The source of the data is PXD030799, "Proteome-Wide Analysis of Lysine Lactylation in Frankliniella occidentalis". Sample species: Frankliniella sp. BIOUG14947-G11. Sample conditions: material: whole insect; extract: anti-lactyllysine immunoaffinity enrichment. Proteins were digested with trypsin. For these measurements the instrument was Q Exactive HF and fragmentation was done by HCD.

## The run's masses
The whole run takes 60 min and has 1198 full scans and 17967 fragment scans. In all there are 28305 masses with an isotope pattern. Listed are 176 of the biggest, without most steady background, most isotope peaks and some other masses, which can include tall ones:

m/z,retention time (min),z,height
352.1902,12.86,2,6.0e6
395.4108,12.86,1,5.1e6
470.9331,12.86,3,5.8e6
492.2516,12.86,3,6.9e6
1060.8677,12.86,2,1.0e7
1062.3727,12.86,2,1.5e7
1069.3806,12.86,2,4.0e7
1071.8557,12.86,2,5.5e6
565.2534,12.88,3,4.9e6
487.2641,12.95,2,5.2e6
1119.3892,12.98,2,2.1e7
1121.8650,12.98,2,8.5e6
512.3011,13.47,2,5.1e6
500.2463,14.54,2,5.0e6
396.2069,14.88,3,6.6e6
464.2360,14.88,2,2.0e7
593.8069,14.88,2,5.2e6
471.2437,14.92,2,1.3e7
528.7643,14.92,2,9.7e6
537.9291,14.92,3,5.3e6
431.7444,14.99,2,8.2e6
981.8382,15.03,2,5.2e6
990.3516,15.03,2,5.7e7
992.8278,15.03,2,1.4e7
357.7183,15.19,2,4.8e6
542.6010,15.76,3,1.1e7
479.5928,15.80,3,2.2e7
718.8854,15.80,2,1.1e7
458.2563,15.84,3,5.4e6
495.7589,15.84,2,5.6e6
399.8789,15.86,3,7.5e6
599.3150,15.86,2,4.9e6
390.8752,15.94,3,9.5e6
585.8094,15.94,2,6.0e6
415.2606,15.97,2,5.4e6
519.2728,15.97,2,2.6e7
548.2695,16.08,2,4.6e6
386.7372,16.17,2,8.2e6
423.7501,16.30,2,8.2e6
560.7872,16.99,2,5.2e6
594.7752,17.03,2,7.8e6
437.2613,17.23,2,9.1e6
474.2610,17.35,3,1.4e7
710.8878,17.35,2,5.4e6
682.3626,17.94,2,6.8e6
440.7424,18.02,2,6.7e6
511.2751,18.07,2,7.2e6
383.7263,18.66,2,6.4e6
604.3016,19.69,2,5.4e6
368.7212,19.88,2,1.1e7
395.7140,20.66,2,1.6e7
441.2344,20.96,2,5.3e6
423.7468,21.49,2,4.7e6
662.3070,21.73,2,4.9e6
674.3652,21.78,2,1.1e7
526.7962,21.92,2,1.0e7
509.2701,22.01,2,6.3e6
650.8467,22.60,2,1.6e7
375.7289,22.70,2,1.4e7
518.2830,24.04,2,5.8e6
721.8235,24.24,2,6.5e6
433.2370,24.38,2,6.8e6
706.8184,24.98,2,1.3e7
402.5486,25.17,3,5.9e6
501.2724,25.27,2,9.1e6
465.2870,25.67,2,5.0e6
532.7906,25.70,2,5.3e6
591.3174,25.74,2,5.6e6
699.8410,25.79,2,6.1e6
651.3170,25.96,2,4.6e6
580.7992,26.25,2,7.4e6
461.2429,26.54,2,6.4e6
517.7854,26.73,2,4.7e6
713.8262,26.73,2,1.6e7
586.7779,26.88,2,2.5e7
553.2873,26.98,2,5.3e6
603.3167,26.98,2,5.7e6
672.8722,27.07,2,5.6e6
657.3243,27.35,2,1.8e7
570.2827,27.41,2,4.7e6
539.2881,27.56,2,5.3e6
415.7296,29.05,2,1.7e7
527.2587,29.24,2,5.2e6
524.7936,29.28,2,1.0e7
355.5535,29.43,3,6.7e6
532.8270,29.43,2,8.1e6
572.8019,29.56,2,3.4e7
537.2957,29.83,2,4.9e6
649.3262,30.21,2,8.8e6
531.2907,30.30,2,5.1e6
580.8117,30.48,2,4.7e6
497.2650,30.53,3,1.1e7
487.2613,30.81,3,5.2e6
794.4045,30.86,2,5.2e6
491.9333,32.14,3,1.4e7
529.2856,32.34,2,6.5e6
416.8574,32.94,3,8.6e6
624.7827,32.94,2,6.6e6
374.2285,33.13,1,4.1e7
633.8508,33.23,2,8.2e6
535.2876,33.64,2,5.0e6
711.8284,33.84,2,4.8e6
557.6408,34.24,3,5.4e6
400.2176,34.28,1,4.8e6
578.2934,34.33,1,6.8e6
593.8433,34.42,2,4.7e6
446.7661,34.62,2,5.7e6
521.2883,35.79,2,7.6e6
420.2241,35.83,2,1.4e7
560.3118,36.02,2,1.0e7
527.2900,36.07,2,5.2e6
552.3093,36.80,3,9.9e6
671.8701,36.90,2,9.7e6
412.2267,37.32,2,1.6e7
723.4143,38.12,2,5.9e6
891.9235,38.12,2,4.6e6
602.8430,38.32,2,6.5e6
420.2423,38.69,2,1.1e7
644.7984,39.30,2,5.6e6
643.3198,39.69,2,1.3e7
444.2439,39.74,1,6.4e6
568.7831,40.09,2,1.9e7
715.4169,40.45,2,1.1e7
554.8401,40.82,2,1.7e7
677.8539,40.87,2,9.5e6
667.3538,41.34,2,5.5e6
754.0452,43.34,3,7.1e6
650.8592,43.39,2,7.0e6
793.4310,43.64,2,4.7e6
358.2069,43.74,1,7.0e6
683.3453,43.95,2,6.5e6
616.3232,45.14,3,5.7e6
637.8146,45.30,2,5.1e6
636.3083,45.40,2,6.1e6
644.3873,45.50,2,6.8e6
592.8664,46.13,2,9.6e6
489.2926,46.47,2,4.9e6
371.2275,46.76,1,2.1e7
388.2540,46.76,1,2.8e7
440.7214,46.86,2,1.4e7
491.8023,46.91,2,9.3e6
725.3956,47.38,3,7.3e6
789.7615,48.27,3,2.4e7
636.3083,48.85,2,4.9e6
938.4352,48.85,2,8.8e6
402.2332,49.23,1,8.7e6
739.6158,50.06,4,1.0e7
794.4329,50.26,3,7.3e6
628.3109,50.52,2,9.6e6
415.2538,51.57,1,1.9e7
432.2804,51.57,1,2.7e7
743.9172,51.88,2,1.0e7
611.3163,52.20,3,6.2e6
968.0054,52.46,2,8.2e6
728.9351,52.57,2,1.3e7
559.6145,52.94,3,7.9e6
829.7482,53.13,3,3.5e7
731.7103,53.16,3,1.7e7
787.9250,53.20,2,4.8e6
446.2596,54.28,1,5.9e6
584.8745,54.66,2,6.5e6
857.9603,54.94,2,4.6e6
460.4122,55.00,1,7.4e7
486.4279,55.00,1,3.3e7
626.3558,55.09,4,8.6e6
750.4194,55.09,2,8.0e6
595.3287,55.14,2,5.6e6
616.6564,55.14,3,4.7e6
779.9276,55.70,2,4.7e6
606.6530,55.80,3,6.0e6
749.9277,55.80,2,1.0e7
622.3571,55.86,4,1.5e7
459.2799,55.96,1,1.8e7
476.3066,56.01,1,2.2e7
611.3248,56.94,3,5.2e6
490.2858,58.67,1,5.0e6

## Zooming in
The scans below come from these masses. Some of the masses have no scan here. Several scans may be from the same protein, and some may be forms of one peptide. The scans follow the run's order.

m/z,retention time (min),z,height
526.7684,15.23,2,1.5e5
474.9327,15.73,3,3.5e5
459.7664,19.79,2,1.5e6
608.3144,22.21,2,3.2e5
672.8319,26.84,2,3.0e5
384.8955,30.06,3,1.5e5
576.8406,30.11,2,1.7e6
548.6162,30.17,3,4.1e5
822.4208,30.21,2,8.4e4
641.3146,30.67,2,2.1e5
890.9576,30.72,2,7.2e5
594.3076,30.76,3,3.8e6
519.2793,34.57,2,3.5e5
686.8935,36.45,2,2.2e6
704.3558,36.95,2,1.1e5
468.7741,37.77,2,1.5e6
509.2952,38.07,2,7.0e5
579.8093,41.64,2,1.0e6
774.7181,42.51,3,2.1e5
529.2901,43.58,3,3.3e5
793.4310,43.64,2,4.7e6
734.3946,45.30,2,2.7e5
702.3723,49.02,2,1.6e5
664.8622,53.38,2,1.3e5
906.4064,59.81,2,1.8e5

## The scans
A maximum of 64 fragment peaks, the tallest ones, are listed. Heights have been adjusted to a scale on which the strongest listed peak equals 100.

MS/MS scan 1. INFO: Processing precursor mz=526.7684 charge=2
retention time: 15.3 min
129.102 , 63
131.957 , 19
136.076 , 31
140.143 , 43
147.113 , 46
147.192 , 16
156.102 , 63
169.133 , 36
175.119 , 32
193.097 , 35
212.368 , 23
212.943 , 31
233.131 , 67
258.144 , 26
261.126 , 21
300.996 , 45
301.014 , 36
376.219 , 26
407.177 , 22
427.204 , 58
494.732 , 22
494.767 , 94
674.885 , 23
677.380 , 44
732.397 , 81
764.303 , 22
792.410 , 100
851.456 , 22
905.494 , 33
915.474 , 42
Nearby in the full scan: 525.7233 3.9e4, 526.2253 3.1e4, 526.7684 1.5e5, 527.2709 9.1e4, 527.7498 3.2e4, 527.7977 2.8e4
Candidate sequences:
1. M(+15.99)LDK(+72.02)TTQK	0.90
From: Paramyosin (LOC113210410, A0A9C6TY76, Frankliniella occidentalis)
Assigned peaks: y1 147.113; y3 376.219; y5 677.380; y6 792.410; y7 905.494; b2 261.126; y1-H2O 129.102; y2-NH3 258.144; a2 233.131; parent-CH4SO(2+) 494.767

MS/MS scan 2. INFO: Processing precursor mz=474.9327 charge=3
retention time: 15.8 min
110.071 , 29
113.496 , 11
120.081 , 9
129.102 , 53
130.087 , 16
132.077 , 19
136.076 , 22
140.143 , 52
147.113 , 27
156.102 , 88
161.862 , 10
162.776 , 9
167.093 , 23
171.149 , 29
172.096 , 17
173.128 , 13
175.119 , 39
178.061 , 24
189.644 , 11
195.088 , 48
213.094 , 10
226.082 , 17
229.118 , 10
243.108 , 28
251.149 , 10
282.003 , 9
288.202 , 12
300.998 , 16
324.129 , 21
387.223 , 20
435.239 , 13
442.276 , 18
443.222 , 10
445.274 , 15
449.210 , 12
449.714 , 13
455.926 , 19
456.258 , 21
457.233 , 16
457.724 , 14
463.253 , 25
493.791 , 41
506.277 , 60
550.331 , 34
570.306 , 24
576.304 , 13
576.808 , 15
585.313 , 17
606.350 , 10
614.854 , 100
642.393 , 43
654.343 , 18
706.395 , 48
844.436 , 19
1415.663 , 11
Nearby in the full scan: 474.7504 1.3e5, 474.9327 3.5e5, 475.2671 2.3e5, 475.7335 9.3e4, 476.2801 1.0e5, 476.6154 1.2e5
Candidate sequences:
1. GHEIGVTTK(+72.02)RPR	0.30
2. something unlisted	0.70
From: Adenylosuccinate synthetase (LOC113203231, A0A9C6UDX2, Frankliniella occidentalis), if the peptide is right
Assigned peaks: y1 175.119; y8(2+) 493.791; y9(2+) 550.331; y10(2+) 614.854; y11(3+) 455.926; b2 195.088; b3 324.129; b10(2+) 576.304; a2 167.093; immonium H 110.071; y11(3+) isotope 456.258; b10(2+) isotope 576.808

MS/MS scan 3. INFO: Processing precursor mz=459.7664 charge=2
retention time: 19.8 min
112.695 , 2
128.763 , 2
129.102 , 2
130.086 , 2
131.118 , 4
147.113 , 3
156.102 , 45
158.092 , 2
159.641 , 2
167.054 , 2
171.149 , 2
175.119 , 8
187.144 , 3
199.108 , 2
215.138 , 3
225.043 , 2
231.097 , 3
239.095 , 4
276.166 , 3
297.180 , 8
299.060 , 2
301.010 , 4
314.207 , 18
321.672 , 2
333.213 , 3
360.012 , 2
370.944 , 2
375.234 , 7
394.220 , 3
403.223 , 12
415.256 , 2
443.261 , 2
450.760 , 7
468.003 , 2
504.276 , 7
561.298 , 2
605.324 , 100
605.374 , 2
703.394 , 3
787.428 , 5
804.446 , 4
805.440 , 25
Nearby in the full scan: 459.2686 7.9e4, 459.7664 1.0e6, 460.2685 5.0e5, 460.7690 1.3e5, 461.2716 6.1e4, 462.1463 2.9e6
Candidate sequences:
1. LK(+72.02)TEVTR	0.75
2. something unlisted	0.25
From: Paramyosin (LOC113210410, A0A9C6TY76, Frankliniella occidentalis), if the peptide is right
Assigned peaks: y1 175.119; y2 276.166; y3 375.234; y4 504.276; y5 605.324; y6 805.440; y6(2+) 403.223; b2 314.207; b3 415.256; y1-NH3 158.092; y6-H2O 787.428; y6-H2O(2+) 394.220; b2-NH3 297.180; parent-H2O(2+) 450.760; internal-TE 231.097

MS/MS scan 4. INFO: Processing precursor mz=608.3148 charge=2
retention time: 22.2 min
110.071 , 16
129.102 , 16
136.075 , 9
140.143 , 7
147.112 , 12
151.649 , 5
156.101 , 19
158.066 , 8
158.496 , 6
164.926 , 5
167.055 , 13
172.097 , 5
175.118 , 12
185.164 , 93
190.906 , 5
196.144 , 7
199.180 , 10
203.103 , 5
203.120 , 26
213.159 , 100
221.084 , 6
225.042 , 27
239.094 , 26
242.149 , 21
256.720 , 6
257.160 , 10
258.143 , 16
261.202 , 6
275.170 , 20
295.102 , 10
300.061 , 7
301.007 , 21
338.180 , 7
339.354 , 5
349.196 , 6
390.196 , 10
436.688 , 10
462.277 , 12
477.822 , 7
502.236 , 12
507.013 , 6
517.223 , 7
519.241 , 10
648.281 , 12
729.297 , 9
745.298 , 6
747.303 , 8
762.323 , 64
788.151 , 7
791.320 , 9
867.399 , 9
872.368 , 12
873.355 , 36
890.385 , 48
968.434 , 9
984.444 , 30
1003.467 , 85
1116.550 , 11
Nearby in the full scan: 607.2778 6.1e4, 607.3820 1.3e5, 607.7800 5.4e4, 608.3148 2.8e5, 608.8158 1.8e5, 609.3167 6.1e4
Candidate sequences:
1. VLIQNEEDQK	0.99
From: Paramyosin (LOC113210410, A0A9C6TY76, Frankliniella occidentalis)
Assigned peaks: y1 147.112; y2 275.170; y3 390.196; y4 519.241; y5 648.281; y6 762.323; y7 890.385; y8 1003.467; y8(2+) 502.236; y9 1116.550; b2 213.159; y1-H2O 129.102; y2-H2O 257.160; y2-NH3 258.143; y6-NH3 745.298; y7-H2O 872.368; y7-NH3 873.355; y7-H2O(2+) 436.688; a2 185.164; internal-IQ 242.149

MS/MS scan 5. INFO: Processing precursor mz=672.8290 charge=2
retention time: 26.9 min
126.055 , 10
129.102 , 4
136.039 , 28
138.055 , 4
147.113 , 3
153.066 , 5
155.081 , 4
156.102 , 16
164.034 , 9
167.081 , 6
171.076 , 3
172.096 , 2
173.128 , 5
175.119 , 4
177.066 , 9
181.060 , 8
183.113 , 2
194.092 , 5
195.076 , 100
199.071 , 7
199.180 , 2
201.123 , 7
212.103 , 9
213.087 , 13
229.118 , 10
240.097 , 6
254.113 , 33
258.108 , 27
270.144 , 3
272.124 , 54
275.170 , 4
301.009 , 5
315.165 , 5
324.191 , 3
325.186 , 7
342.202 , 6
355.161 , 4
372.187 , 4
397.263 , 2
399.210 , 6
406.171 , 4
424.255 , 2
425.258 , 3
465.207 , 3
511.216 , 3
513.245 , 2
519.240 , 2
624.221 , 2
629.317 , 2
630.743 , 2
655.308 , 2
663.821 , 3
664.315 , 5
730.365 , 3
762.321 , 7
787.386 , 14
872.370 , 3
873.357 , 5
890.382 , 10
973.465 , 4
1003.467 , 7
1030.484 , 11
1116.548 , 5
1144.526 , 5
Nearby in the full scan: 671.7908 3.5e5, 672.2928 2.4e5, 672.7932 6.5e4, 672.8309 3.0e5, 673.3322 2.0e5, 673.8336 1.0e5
Compared with scan 4, the neutral mass is about 129.03 Da heavier. Shared peaks include that scan's y1, y2, y4, y6, y7, y8 and y9.
Candidate sequences:
1. EVLIQNEEDQK	0.90
From: Paramyosin (LOC113210410, A0A9C6TY76, Frankliniella occidentalis)
Assigned peaks: y1 147.113; y2 275.170; y4 519.240; y6 762.321; y7 890.382; y8 1003.467; y9 1116.548; b2 229.118; b3 342.202; y1-H2O 129.102; y3-H2O 372.187; y7-H2O 872.370; y7-NH3 873.357; b3-H2O 324.191; a2 201.123; parent-NH3(2+) 664.315

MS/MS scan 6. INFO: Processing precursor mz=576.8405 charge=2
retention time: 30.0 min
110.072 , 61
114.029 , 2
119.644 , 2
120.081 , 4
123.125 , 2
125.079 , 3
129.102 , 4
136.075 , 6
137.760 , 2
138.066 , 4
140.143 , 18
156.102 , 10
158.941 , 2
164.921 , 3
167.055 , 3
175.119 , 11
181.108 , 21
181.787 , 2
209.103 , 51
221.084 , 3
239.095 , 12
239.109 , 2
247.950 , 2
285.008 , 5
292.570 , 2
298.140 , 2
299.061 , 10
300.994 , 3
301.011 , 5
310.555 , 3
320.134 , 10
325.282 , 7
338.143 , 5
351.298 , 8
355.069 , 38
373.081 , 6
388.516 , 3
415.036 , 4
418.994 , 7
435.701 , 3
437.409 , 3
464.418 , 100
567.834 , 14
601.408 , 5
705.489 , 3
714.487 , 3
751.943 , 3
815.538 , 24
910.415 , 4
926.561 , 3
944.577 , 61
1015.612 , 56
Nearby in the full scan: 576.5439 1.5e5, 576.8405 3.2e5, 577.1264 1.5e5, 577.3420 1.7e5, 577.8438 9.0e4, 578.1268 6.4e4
Candidate sequences:
1. HAETIK(+72.02)ILR	0.90
From: Paramyosin (LOC113210410, A0A9C6TY76, Frankliniella occidentalis)
Assigned peaks: y1 175.119; y4 601.408; y5 714.487; y6 815.538; y7 944.577; y8 1015.612; b2 209.103; b3 338.143; y7-H2O 926.561; b3-H2O 320.134; a2 181.108; parent-H2O(2+) 567.834; immonium H 110.072

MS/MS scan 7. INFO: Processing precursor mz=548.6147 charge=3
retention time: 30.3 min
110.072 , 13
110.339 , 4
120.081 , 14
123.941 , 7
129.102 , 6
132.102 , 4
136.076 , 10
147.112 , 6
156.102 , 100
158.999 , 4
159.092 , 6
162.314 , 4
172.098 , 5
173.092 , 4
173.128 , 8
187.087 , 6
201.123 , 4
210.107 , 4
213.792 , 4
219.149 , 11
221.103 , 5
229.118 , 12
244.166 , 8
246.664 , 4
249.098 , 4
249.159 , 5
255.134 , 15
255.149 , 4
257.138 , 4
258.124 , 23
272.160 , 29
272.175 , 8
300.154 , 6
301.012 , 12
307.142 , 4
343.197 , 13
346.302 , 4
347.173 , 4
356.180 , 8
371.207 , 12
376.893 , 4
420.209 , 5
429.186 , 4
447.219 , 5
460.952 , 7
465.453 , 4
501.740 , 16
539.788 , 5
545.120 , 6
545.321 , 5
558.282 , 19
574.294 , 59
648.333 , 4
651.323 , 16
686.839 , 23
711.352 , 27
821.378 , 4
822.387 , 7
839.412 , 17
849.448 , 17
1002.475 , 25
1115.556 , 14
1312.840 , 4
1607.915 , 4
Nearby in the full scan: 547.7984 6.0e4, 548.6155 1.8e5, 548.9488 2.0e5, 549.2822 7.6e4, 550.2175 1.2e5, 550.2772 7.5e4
Candidate sequences:
1. AK(+72.02)AWLYQHPQSSR	0.90
From: Uroporphyrinogen decarboxylase (LOC113212486, A0A6J1T8J3, Frankliniella occidentalis)
Assigned peaks: y5 574.294; y6 711.352; y6(2+) 356.180; y7 839.412; y7(2+) 420.209; y8 1002.475; y8(2+) 501.740; y9 1115.556; y9(2+) 558.282; y10(2+) 651.323; y11(2+) 686.839; b2 272.160; b3 343.197; b10(2+) 648.333; y6-H2O(2+) 347.173; y7-NH3 822.387; b2-NH3 255.134; a2 244.166; internal-AW 258.124; internal-AWL 371.207; internal-YQH 429.186; immonium H 110.072; immonium Y 136.076; immonium W 159.092

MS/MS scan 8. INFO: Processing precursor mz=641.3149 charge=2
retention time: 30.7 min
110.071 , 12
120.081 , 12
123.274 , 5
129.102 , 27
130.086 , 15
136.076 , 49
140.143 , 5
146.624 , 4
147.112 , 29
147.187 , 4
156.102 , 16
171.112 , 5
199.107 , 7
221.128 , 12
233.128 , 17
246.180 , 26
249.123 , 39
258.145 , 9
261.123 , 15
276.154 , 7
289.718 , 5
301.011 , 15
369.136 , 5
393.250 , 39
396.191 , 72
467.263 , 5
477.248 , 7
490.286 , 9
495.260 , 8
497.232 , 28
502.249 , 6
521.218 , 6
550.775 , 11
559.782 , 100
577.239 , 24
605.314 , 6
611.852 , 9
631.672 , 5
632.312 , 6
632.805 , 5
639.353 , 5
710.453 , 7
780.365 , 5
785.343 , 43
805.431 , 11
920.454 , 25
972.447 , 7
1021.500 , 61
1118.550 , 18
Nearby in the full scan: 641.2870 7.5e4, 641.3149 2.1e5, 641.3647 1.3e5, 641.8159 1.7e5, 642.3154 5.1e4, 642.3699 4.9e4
Candidate sequences:
1. YPTDK(+72.02)DTLEK	0.90
From: Antichymotrypsin-2 isoform X1 (LOC113206353, A0A6J1SAF8, Frankliniella occidentalis)
Assigned peaks: y1 147.112; y2 276.154; y4 490.286; y5 605.314; y6 805.431; y7 920.454; y8 1021.500; y9 1118.550; y9(2+) 559.782; b2 261.123; y1-H2O 129.102; y1-NH3 130.086; y2-H2O 258.145; y8-H2O(2+) 502.249; y9-H2O(2+) 550.775; a2 233.128; parent-H2O(2+) 632.312; parent-NH3(2+) 632.805; internal-PT-CO 171.112; internal-PT 199.107; immonium Y 136.076

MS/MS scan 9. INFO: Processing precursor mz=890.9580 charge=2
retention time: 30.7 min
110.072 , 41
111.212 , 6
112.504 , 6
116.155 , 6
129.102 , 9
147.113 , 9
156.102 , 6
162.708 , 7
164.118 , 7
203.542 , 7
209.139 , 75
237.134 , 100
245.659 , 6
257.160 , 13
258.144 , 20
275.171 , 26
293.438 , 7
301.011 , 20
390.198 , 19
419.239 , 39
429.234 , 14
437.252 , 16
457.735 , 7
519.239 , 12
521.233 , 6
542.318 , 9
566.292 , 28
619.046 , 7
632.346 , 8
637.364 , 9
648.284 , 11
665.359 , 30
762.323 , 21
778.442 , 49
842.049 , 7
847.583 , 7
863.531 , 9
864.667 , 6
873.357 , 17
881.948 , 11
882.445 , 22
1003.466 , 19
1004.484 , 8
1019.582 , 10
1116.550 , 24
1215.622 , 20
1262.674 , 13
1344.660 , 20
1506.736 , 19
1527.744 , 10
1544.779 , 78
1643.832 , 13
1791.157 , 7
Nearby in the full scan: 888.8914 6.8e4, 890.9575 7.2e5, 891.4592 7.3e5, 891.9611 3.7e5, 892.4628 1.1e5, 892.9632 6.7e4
Against scan 5, the neutral mass is about 436.26 Da heavier. Recurring here: that scan's y1, y2, y4, y6, y8 and y9. Shifted by that mass: that scan's b3 to 778.442 (b6 here).
Candidate sequences:
1. HVK(+72.02)EVLIQNEEDQK	0.90
From: Paramyosin (LOC113210410, A0A9C6TY76, Frankliniella occidentalis)
Assigned peaks: y1 147.113; y2 275.171; y3 390.198; y4 519.239; y5 648.284; y6 762.323; y8 1003.466; y9 1116.550; y10 1215.622; y11 1344.660; y12 1544.779; y13 1643.832; b2 237.134; b3 437.252; b4 566.292; b5 665.359; b6 778.442; b8 1019.582; b10 1262.674; b12 1506.736; y1-H2O 129.102; y2-H2O 257.160; y2-NH3 258.144; y7-NH3 873.357; y12-NH3 1527.744; b3-H2O 419.239; a2 209.139; a5 637.364; parent-H2O(2+) 881.948; parent-NH3(2+) 882.445; internal-VK(+72.02)E 429.234; internal-K(+72.02)EVL 542.318; immonium H 110.072

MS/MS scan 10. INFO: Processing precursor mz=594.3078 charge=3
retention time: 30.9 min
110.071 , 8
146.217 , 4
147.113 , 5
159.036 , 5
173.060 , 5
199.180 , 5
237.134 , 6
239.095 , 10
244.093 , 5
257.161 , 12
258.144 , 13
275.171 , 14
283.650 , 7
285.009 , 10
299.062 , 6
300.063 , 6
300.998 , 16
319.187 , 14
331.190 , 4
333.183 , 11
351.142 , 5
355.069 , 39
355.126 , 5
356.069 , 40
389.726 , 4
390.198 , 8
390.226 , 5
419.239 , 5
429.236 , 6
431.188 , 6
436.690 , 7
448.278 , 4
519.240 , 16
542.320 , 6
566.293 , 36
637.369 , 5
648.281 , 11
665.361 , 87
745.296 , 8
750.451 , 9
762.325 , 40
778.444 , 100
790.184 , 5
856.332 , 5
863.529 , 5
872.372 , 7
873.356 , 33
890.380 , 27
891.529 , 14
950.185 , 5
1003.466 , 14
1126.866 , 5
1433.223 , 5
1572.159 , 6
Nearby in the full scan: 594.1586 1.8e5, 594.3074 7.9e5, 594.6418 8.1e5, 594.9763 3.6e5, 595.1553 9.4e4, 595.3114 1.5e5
Same neutral mass as scan 9, in a different charge state and at about the same time. Recurring here: scan 9's b6, y1, y2, y3, y4, y5, y6 and y8.
Candidate sequences:
1. HVK(+72.02)EVLIQNEEDQK	0.90
From: Paramyosin (LOC113210410, A0A9C6TY76, Frankliniella occidentalis)
Assigned peaks: y1 147.113; y2 275.171; y3 390.198; y4 519.240; y5 648.281; y6 762.325; y7 890.380; y8 1003.466; b2 237.134; b4 566.293; b4(2+) 283.650; b5 665.361; b5(2+) 333.183; b6 778.444; b6(2+) 389.726; b7 891.529; y2-H2O 257.161; y2-NH3 258.144; y6-NH3 745.296; y7-H2O 872.372; y7-NH3 873.356; y7-H2O(2+) 436.690; b3-H2O 419.239; a5 637.369; a6 750.451; a7 863.529; internal-NE 244.093; internal-VK(+72.02)E 429.236; internal-K(+72.02)EVL 542.320; immonium H 110.071

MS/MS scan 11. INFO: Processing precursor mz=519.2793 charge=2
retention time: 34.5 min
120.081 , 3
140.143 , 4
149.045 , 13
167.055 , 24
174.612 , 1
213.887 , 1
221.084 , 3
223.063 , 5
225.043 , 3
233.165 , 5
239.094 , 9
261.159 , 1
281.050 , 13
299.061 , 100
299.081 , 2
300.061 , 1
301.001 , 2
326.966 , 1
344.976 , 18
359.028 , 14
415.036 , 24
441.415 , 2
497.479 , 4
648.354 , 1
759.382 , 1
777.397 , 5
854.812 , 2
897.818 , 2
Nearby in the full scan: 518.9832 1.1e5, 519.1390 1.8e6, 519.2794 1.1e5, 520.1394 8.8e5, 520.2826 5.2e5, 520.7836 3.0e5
Candidate sequences:
1. FLESVK(+72.02)DK	0.20
2. FLESVKDK(+72.02)	0.15
3. something unlisted	0.65
Too few site-determining ions to place the modification firmly.
From: Cytochrome c oxidase subunit 5A, mitochondrial (LOC113202228, A0A6J1RZZ9, Frankliniella occidentalis), if the peptide is right
Assigned peaks, assuming the first: y5 648.354; y6 777.397; b2 261.159; b6-NH3 759.382; a2 233.165; immonium F 120.081

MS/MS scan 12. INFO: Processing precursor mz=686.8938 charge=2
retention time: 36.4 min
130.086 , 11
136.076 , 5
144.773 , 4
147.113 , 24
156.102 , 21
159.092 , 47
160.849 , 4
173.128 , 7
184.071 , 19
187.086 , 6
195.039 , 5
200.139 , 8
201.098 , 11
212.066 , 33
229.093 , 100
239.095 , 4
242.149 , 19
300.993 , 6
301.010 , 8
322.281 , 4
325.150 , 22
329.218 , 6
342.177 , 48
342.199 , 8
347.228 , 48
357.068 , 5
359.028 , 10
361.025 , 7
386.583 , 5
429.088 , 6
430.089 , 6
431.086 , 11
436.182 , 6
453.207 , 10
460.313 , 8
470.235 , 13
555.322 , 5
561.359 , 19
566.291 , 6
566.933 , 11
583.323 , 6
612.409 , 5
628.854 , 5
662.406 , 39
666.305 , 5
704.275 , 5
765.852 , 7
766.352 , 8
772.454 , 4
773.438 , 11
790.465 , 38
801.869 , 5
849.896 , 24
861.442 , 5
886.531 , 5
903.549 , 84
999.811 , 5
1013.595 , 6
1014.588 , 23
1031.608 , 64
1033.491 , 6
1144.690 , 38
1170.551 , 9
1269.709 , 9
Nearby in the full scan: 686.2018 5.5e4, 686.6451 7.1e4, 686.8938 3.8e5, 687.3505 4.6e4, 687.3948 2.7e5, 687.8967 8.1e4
Candidate sequences:
1. NNLQLQTTIK(+72.02)K	0.90
From: Paramyosin (LOC113210410, A0A9C6TY76, Frankliniella occidentalis)
Assigned peaks: y1 147.113; y2 347.228; y3 460.313; y4 561.359; y5 662.406; y6 790.465; y7 903.549; y8 1031.608; y9 1144.690; b2 229.093; b3 342.177; b4 470.235; b5 583.323; y1-NH3 130.086; y2-H2O 329.218; y6-H2O 772.454; y6-NH3 773.438; y7-NH3 886.531; y8-H2O 1013.595; y8-NH3 1014.588; b2-NH3 212.066; b3-NH3 325.150; b4-NH3 453.207; b5-NH3 566.291; a2 201.098; a5 555.322; internal-LQ 242.149

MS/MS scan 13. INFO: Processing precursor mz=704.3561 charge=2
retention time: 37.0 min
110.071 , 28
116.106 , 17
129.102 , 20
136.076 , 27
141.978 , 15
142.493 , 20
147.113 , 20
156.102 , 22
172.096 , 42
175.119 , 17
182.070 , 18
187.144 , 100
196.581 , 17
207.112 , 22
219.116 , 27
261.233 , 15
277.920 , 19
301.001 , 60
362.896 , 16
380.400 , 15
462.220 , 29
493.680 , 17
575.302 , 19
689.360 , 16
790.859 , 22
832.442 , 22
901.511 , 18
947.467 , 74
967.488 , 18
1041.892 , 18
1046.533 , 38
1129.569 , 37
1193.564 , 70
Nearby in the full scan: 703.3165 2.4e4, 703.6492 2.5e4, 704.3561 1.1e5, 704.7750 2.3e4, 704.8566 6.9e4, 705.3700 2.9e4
Candidate sequences:
1. TIM(+15.99)VDGK(+72.02)IAEDK	0.90
From: Cytochrome P450 6k1-like (LOC113203675, A0A6J1S686, Frankliniella occidentalis)
Assigned peaks: y1 147.113; y4 462.220; y5 575.302; y7 832.442; y8 947.467; y9 1046.533; y10 1193.564; y1-H2O 129.102; y10-CH4SO 1129.569; a2 187.144

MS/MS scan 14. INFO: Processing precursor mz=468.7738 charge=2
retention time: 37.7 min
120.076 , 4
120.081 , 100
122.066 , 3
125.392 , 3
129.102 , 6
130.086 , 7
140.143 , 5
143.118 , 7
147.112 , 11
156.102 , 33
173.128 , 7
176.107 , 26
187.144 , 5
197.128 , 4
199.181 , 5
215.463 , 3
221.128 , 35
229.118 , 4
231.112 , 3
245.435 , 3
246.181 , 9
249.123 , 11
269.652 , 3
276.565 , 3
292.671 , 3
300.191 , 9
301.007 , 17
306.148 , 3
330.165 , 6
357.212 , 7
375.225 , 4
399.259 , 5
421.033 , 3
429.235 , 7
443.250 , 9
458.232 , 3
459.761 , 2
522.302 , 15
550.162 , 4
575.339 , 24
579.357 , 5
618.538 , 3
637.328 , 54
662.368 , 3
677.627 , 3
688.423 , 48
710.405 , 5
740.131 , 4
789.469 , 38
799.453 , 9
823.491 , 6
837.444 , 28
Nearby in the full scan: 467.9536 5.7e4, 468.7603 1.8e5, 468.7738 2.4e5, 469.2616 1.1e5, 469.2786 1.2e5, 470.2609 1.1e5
Candidate sequences:
1. FTLK(+72.02)EVK	0.90
From: Myosin regulatory light chain 2-like (LOC113212947, A0A9C6XRF1, Frankliniella occidentalis)
Assigned peaks: y1 147.112; y2 246.181; y3 375.225; y4 575.339; y5 688.423; y6 789.469; b2 249.123; y1-H2O 129.102; y1-NH3 130.086; y3-H2O 357.212; b2-H2O 231.112; a2 221.128; internal-EV 229.118; internal-K(+72.02)E 330.165; internal-K(+72.02)EV 429.235; internal-LK(+72.02)E 443.250; immonium F 120.081

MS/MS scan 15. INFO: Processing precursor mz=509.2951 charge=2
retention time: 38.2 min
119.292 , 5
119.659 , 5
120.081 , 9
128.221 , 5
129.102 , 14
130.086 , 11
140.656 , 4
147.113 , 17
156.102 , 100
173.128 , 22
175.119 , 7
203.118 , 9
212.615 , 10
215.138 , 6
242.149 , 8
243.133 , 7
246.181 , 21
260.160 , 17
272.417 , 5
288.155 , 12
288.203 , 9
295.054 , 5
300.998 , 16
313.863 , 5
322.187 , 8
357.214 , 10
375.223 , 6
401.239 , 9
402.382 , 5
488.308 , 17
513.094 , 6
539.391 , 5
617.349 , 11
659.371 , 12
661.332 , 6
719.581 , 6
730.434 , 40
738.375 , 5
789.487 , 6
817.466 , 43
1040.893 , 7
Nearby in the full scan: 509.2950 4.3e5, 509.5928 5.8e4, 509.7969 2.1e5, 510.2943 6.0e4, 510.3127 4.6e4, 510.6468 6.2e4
Candidate sequences:
1. K(+72.02)SLEIEVK	0.90
From: Paramyosin (LOC113210410, A0A9C6TY76, Frankliniella occidentalis)
Assigned peaks: y1 147.113; y2 246.181; y3 375.223; y4 488.308; y5 617.349; y6 730.434; y7 817.466; b2 288.155; b3 401.239; b5(2+) 322.187; y1-H2O 129.102; y1-NH3 130.086; y3-H2O 357.214; a1 173.128; a2 260.160; internal-LE-CO 215.138; internal-LE 243.133

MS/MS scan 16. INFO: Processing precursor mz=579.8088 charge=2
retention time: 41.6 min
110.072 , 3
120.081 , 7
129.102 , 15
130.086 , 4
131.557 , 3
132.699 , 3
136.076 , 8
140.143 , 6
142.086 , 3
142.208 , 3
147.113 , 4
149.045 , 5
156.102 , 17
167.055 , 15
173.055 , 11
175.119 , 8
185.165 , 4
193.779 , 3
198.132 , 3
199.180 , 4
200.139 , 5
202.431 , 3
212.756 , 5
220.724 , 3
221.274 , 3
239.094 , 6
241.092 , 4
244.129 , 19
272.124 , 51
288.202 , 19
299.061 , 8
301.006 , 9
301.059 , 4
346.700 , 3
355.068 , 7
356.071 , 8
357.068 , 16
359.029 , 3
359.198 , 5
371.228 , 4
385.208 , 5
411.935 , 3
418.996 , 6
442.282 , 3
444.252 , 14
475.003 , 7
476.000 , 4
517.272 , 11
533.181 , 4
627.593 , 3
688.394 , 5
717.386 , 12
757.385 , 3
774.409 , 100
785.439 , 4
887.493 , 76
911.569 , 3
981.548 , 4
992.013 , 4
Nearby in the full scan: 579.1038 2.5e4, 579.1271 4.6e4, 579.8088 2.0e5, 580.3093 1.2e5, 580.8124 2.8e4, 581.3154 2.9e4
Candidate sequences:
1. DGVLGK(+72.02)NDLR	0.90
From: Myosin regulatory light chain 2-like (LOC113212947, A0A9C6XRF1, Frankliniella occidentalis)
Assigned peaks: y1 175.119; y2 288.202; y4 517.272; y5 717.386; y5(2+) 359.198; y6 774.409; y7 887.493; y7(2+) 444.252; b2 173.055; b3 272.124; b4 385.208; y6-NH3 757.385; a3 244.129; internal-LGK(+72.02) 371.228

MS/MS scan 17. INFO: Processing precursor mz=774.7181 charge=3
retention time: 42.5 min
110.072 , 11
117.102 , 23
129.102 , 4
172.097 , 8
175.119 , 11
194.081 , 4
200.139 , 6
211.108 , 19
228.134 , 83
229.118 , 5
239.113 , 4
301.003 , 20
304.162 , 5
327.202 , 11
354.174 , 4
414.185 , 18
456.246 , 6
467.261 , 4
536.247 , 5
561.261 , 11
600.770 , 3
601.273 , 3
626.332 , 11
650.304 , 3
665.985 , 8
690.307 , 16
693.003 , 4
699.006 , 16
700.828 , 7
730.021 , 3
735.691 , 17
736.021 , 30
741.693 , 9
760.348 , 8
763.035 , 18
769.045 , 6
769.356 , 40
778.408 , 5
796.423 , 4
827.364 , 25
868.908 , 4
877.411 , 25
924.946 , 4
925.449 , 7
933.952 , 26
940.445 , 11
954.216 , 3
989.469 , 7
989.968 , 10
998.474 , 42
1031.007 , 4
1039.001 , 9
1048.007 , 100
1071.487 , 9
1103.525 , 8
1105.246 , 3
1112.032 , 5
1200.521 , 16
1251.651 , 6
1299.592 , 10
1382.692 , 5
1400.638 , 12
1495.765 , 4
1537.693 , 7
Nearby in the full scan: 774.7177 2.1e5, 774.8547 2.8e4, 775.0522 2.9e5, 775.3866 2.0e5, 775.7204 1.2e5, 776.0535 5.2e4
Candidate sequences:
1. VQVELK(+72.02)H(+15.99)TVEMLHEEQER	0.90
From: Paramyosin (LOC113210410, A0A9C6TY76, Frankliniella occidentalis)
Assigned peaks: y1 175.119; y2 304.162; y4 561.261; y5 690.307; y6 827.364; y6(2+) 414.185; y7 940.445; y8 1071.487; y8(2+) 536.247; y9 1200.521; y9(2+) 600.770; y10 1299.592; y10(2+) 650.304; y11 1400.638; y11(2+) 700.828; y13(2+) 877.411; y14(2+) 933.952; y15(2+) 998.474; y15(3+) 665.985; y16(2+) 1048.007; y16(3+) 699.006; y17(2+) 1112.032; y17(3+) 741.693; b2 228.134; b3 327.202; b4 456.246; b10 1251.651; b10(2+) 626.332; b11 1382.692; b12 1495.765; y14-H2O(2+) 924.946; y14-NH3(2+) 925.449; y15-H2O(2+) 989.469; y15-NH3(2+) 989.968; y16-H2O(2+) 1039.001; y17-NH3(2+) 1103.525; b2-NH3 211.108; a2 200.139; parent-NH3(3+) 769.045; internal-VE 229.118; internal-K(+72.02)H(+15.99) 354.174; internal-LK(+72.02)H(+15.99) 467.261; immonium H 110.072; y9(2+) isotope 601.273

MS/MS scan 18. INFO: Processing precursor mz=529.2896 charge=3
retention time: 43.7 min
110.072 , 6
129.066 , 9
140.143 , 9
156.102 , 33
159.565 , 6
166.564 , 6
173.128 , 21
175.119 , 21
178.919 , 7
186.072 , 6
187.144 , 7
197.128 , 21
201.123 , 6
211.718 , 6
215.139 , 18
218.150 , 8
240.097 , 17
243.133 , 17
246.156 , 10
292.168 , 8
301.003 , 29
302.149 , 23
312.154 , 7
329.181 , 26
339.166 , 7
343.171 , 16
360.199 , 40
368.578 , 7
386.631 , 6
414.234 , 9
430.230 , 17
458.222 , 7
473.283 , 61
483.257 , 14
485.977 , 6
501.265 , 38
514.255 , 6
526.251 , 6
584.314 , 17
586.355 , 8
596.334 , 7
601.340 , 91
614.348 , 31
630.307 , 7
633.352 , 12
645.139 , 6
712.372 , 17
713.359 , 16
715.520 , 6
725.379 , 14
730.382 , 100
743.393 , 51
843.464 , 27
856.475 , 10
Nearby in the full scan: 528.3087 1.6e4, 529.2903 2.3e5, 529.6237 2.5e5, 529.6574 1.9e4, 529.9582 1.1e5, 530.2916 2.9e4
Candidate sequences:
1. K(+72.02)QTAIEIEQLNAR	0.90
From: Paramyosin (LOC113210410, A0A9C6TY76, Frankliniella occidentalis)
Assigned peaks: y1 175.119; y2 246.156; y3 360.199; y4 473.283; y5 601.340; y6 730.382; y7 843.464; b2 329.181; b3 430.230; b4 501.265; b5 614.348; b6 743.393; b7 856.475; y3-NH3 343.171; y5-NH3 584.314; y6-H2O 712.372; y6-NH3 713.359; b2-NH3 312.154; b4-H2O 483.257; b5-H2O 596.334; b6-H2O 725.379; a1 173.128; a5 586.355; internal-IE-CO 215.139; internal-IE 243.133; internal-QTAI 414.234

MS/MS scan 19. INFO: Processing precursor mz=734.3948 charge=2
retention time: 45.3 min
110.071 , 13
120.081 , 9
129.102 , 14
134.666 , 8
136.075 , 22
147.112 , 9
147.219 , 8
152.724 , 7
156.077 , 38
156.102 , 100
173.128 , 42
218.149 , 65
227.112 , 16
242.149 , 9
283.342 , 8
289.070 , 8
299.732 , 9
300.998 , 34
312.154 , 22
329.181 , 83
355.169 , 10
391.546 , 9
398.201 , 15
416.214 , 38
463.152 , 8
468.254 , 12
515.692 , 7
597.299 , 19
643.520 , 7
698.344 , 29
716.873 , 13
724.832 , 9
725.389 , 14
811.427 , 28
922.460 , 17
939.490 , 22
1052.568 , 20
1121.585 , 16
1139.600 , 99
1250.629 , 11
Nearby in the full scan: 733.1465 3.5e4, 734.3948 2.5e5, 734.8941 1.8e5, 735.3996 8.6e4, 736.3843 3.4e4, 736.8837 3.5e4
Candidate sequences:
1. K(+72.02)QSLQLTELQAH	0.90
From: Paramyosin (LOC113210410, A0A9C6TY76, Frankliniella occidentalis)
Assigned peaks: y1 156.077; y2 227.112; y3 355.169; y4 468.254; y5 597.299; y6 698.344; y7 811.427; y8 939.490; y9 1052.568; y10 1139.600; b2 329.181; b3 416.214; y8-NH3 922.460; y10-H2O 1121.585; y11-NH3 1250.629; b2-NH3 312.154; b3-H2O 398.201; a1 173.128; parent-H2O(2+) 725.389; internal-LQ 242.149; immonium H 110.071

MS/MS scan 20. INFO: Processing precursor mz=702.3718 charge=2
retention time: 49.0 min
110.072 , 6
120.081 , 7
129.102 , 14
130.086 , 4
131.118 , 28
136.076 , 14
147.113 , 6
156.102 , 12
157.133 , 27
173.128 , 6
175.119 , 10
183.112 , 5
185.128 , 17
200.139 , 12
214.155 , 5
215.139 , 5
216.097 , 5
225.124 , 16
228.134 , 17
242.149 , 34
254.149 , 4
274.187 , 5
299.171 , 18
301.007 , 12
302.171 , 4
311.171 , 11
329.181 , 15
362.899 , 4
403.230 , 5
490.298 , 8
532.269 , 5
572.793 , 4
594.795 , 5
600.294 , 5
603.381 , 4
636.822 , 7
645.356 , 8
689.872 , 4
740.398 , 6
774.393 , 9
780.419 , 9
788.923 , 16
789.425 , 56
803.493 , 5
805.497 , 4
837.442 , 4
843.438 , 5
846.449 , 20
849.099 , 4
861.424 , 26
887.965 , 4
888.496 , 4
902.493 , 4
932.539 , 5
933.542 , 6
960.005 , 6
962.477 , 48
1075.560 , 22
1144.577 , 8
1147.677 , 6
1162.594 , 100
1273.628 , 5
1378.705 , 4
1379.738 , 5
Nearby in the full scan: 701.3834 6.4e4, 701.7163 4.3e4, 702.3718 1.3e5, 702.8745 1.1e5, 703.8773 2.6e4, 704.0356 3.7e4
Candidate sequences:
1. LQSLTSELEEVR	0.99
From: Paramyosin (LOC113210410, A0A9C6TY76, Frankliniella occidentalis)
Assigned peaks: y1 175.119; y2 274.187; y3 403.230; y4 532.269; y5 645.356; y6 774.393; y7 861.424; y8 962.477; y9 1075.560; y10 1162.594; b2 242.149; b3 329.181; y10-H2O 1144.577; y10-H2O(2+) 572.793; y11-NH3 1273.628; y11-H2O(2+) 636.822; b2-NH3 225.124; b3-H2O 311.171; a2 214.155; internal-LT 215.139; internal-QS 216.097; internal-SLT 302.171

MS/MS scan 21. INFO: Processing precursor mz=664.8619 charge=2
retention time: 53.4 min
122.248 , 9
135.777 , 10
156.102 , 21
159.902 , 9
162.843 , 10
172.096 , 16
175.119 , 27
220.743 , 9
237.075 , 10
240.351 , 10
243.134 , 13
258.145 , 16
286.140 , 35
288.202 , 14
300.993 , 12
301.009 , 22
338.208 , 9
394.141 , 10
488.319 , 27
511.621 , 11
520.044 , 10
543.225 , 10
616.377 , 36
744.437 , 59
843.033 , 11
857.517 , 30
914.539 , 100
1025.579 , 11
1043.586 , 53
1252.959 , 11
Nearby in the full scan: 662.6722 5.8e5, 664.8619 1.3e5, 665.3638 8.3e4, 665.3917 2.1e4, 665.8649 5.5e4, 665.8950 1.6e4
Candidate sequences:
1. DGLEGLQQK(+72.02)LR	0.90
From: Antichymotrypsin-2 isoform X1 (LOC113206353, A0A6J1SAF8, Frankliniella occidentalis)
Assigned peaks: y1 175.119; y2 288.202; y3 488.319; y4 616.377; y5 744.437; y6 857.517; y7 914.539; y8 1043.586; b3 286.140; y8-H2O 1025.579; a3 258.145; internal-LE 243.134

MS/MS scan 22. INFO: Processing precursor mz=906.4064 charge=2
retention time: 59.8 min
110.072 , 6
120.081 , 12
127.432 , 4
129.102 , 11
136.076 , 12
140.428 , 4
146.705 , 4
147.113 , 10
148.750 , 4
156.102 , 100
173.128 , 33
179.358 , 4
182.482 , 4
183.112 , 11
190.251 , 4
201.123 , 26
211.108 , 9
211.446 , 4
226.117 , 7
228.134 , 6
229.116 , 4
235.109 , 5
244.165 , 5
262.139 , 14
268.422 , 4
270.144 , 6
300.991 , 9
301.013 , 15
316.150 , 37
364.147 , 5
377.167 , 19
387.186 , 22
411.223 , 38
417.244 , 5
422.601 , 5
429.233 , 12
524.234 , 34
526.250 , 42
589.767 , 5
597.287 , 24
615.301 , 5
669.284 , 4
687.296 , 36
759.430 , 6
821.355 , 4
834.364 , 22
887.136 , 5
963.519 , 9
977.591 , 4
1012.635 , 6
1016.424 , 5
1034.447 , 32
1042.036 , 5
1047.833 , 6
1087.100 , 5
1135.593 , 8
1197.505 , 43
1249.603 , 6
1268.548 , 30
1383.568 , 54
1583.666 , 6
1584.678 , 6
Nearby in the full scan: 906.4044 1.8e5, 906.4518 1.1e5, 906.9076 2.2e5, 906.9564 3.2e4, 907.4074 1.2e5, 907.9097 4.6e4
Candidate sequences:
1. EVK(+72.02)DAYEAFYFDDK	0.90
From: Myosin regulatory light chain 2-like (LOC113212947, A0A9C6XRF1, Frankliniella occidentalis)
Assigned peaks: y1 147.113; y2 262.139; y3 377.167; y4 524.234; y5 687.296; y6 834.364; y8 1034.447; y9 1197.505; y10 1268.548; y11 1383.568; b2 229.116; b3 429.233; b5 615.301; y1-H2O 129.102; y5-H2O 669.284; y8-H2O 1016.424; b2-H2O 211.108; b3-H2O 411.223; b4-H2O 526.250; b5-H2O 597.287; a2 201.123; internal-AY 235.109; internal-K(+72.02)D 316.150; internal-AYE 364.147; internal-K(+72.02)DA 387.186; immonium F 120.081; immonium Y 136.076

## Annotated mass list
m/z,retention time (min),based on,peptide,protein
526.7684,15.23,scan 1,M(+15.99)LDK(+72.02)TTQK,Paramyosin (A0A9C6TY76)
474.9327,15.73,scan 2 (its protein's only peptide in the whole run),GHEIGVTTK(+72.02)RPR (only a guess),"Adenylosuccinate synthetase (A0A9C6UDX2), if the peptide is right (rests on one peptide)"
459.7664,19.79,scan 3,LK(+72.02)TEVTR (uncertain),"Paramyosin (A0A9C6TY76), if the peptide is right"
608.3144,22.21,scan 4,VLIQNEEDQK,Paramyosin (A0A9C6TY76)
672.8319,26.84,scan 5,EVLIQNEEDQK,Paramyosin (A0A9C6TY76)
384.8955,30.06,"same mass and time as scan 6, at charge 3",HAETIK(+72.02)ILR,Paramyosin (A0A9C6TY76)
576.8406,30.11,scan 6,HAETIK(+72.02)ILR,Paramyosin (A0A9C6TY76)
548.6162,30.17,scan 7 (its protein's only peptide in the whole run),AK(+72.02)AWLYQHPQSSR,Uroporphyrinogen decarboxylase (A0A6J1T8J3) (rests on one peptide)
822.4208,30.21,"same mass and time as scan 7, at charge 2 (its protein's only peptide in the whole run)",AK(+72.02)AWLYQHPQSSR,Uroporphyrinogen decarboxylase (A0A6J1T8J3) (rests on one peptide)
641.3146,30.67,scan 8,YPTDK(+72.02)DTLEK,Antichymotrypsin-2 isoform X1 (A0A6J1SAF8)
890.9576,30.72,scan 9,HVK(+72.02)EVLIQNEEDQK,Paramyosin (A0A9C6TY76)
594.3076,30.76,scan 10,HVK(+72.02)EVLIQNEEDQK,Paramyosin (A0A9C6TY76)
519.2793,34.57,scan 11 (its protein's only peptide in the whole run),FLESVK(+72.02)DK (only a guess),"Cytochrome c oxidase subunit 5A, mitochondrial (A0A6J1RZZ9), if the peptide is right (rests on one peptide)"
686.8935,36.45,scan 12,NNLQLQTTIK(+72.02)K,Paramyosin (A0A9C6TY76)
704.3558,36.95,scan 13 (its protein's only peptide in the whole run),TIM(+15.99)VDGK(+72.02)IAEDK,Cytochrome P450 6k1-like (A0A6J1S686) (rests on one peptide)
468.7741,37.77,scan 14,FTLK(+72.02)EVK,Myosin regulatory light chain 2-like (A0A9C6XRF1)
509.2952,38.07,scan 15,K(+72.02)SLEIEVK,Paramyosin (A0A9C6TY76)
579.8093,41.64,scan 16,DGVLGK(+72.02)NDLR,Myosin regulatory light chain 2-like (A0A9C6XRF1)
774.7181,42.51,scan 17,VQVELK(+72.02)H(+15.99)TVEMLHEEQER,Paramyosin (A0A9C6TY76)
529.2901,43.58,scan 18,K(+72.02)QTAIEIEQLNAR,Paramyosin (A0A9C6TY76)
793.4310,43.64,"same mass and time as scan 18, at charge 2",K(+72.02)QTAIEIEQLNAR,Paramyosin (A0A9C6TY76)
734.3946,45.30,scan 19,K(+72.02)QSLQLTELQAH,Paramyosin (A0A9C6TY76)
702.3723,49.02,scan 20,LQSLTSELEEVR,Paramyosin (A0A9C6TY76)
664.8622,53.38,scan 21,DGLEGLQQK(+72.02)LR,Antichymotrypsin-2 isoform X1 (A0A6J1SAF8)
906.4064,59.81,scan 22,EVK(+72.02)DAYEAFYFDDK,Myosin regulatory light chain 2-like (A0A9C6XRF1)

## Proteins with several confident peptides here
- Scans 1, 4, 5, 6, 9, 10, 12, 15, 17, 18, 19 and 20: 11 peptides of Paramyosin (LOC113210410, A0A9C6TY76, Frankliniella occidentalis). These scans cover residues 319-331, 367-388, 410-421, 490-507, 516-523, 565-573, 578-591 and 599-606 of its 683 residues. Scan 3 may belong here too.
- Scans 8 and 21: 2 peptides of Antichymotrypsin-2 isoform X1 (LOC113206353, A0A6J1SAF8, Frankliniella occidentalis). These scans cover residues 107-116 and 286-296 of its 463 residues.
- Scans 14, 16 and 22: 3 peptides of Myosin regulatory light chain 2-like (LOC113212947, A0A9C6XRF1, Frankliniella occidentalis). These scans cover residues 86-95 and 186-203 of its 222 residues.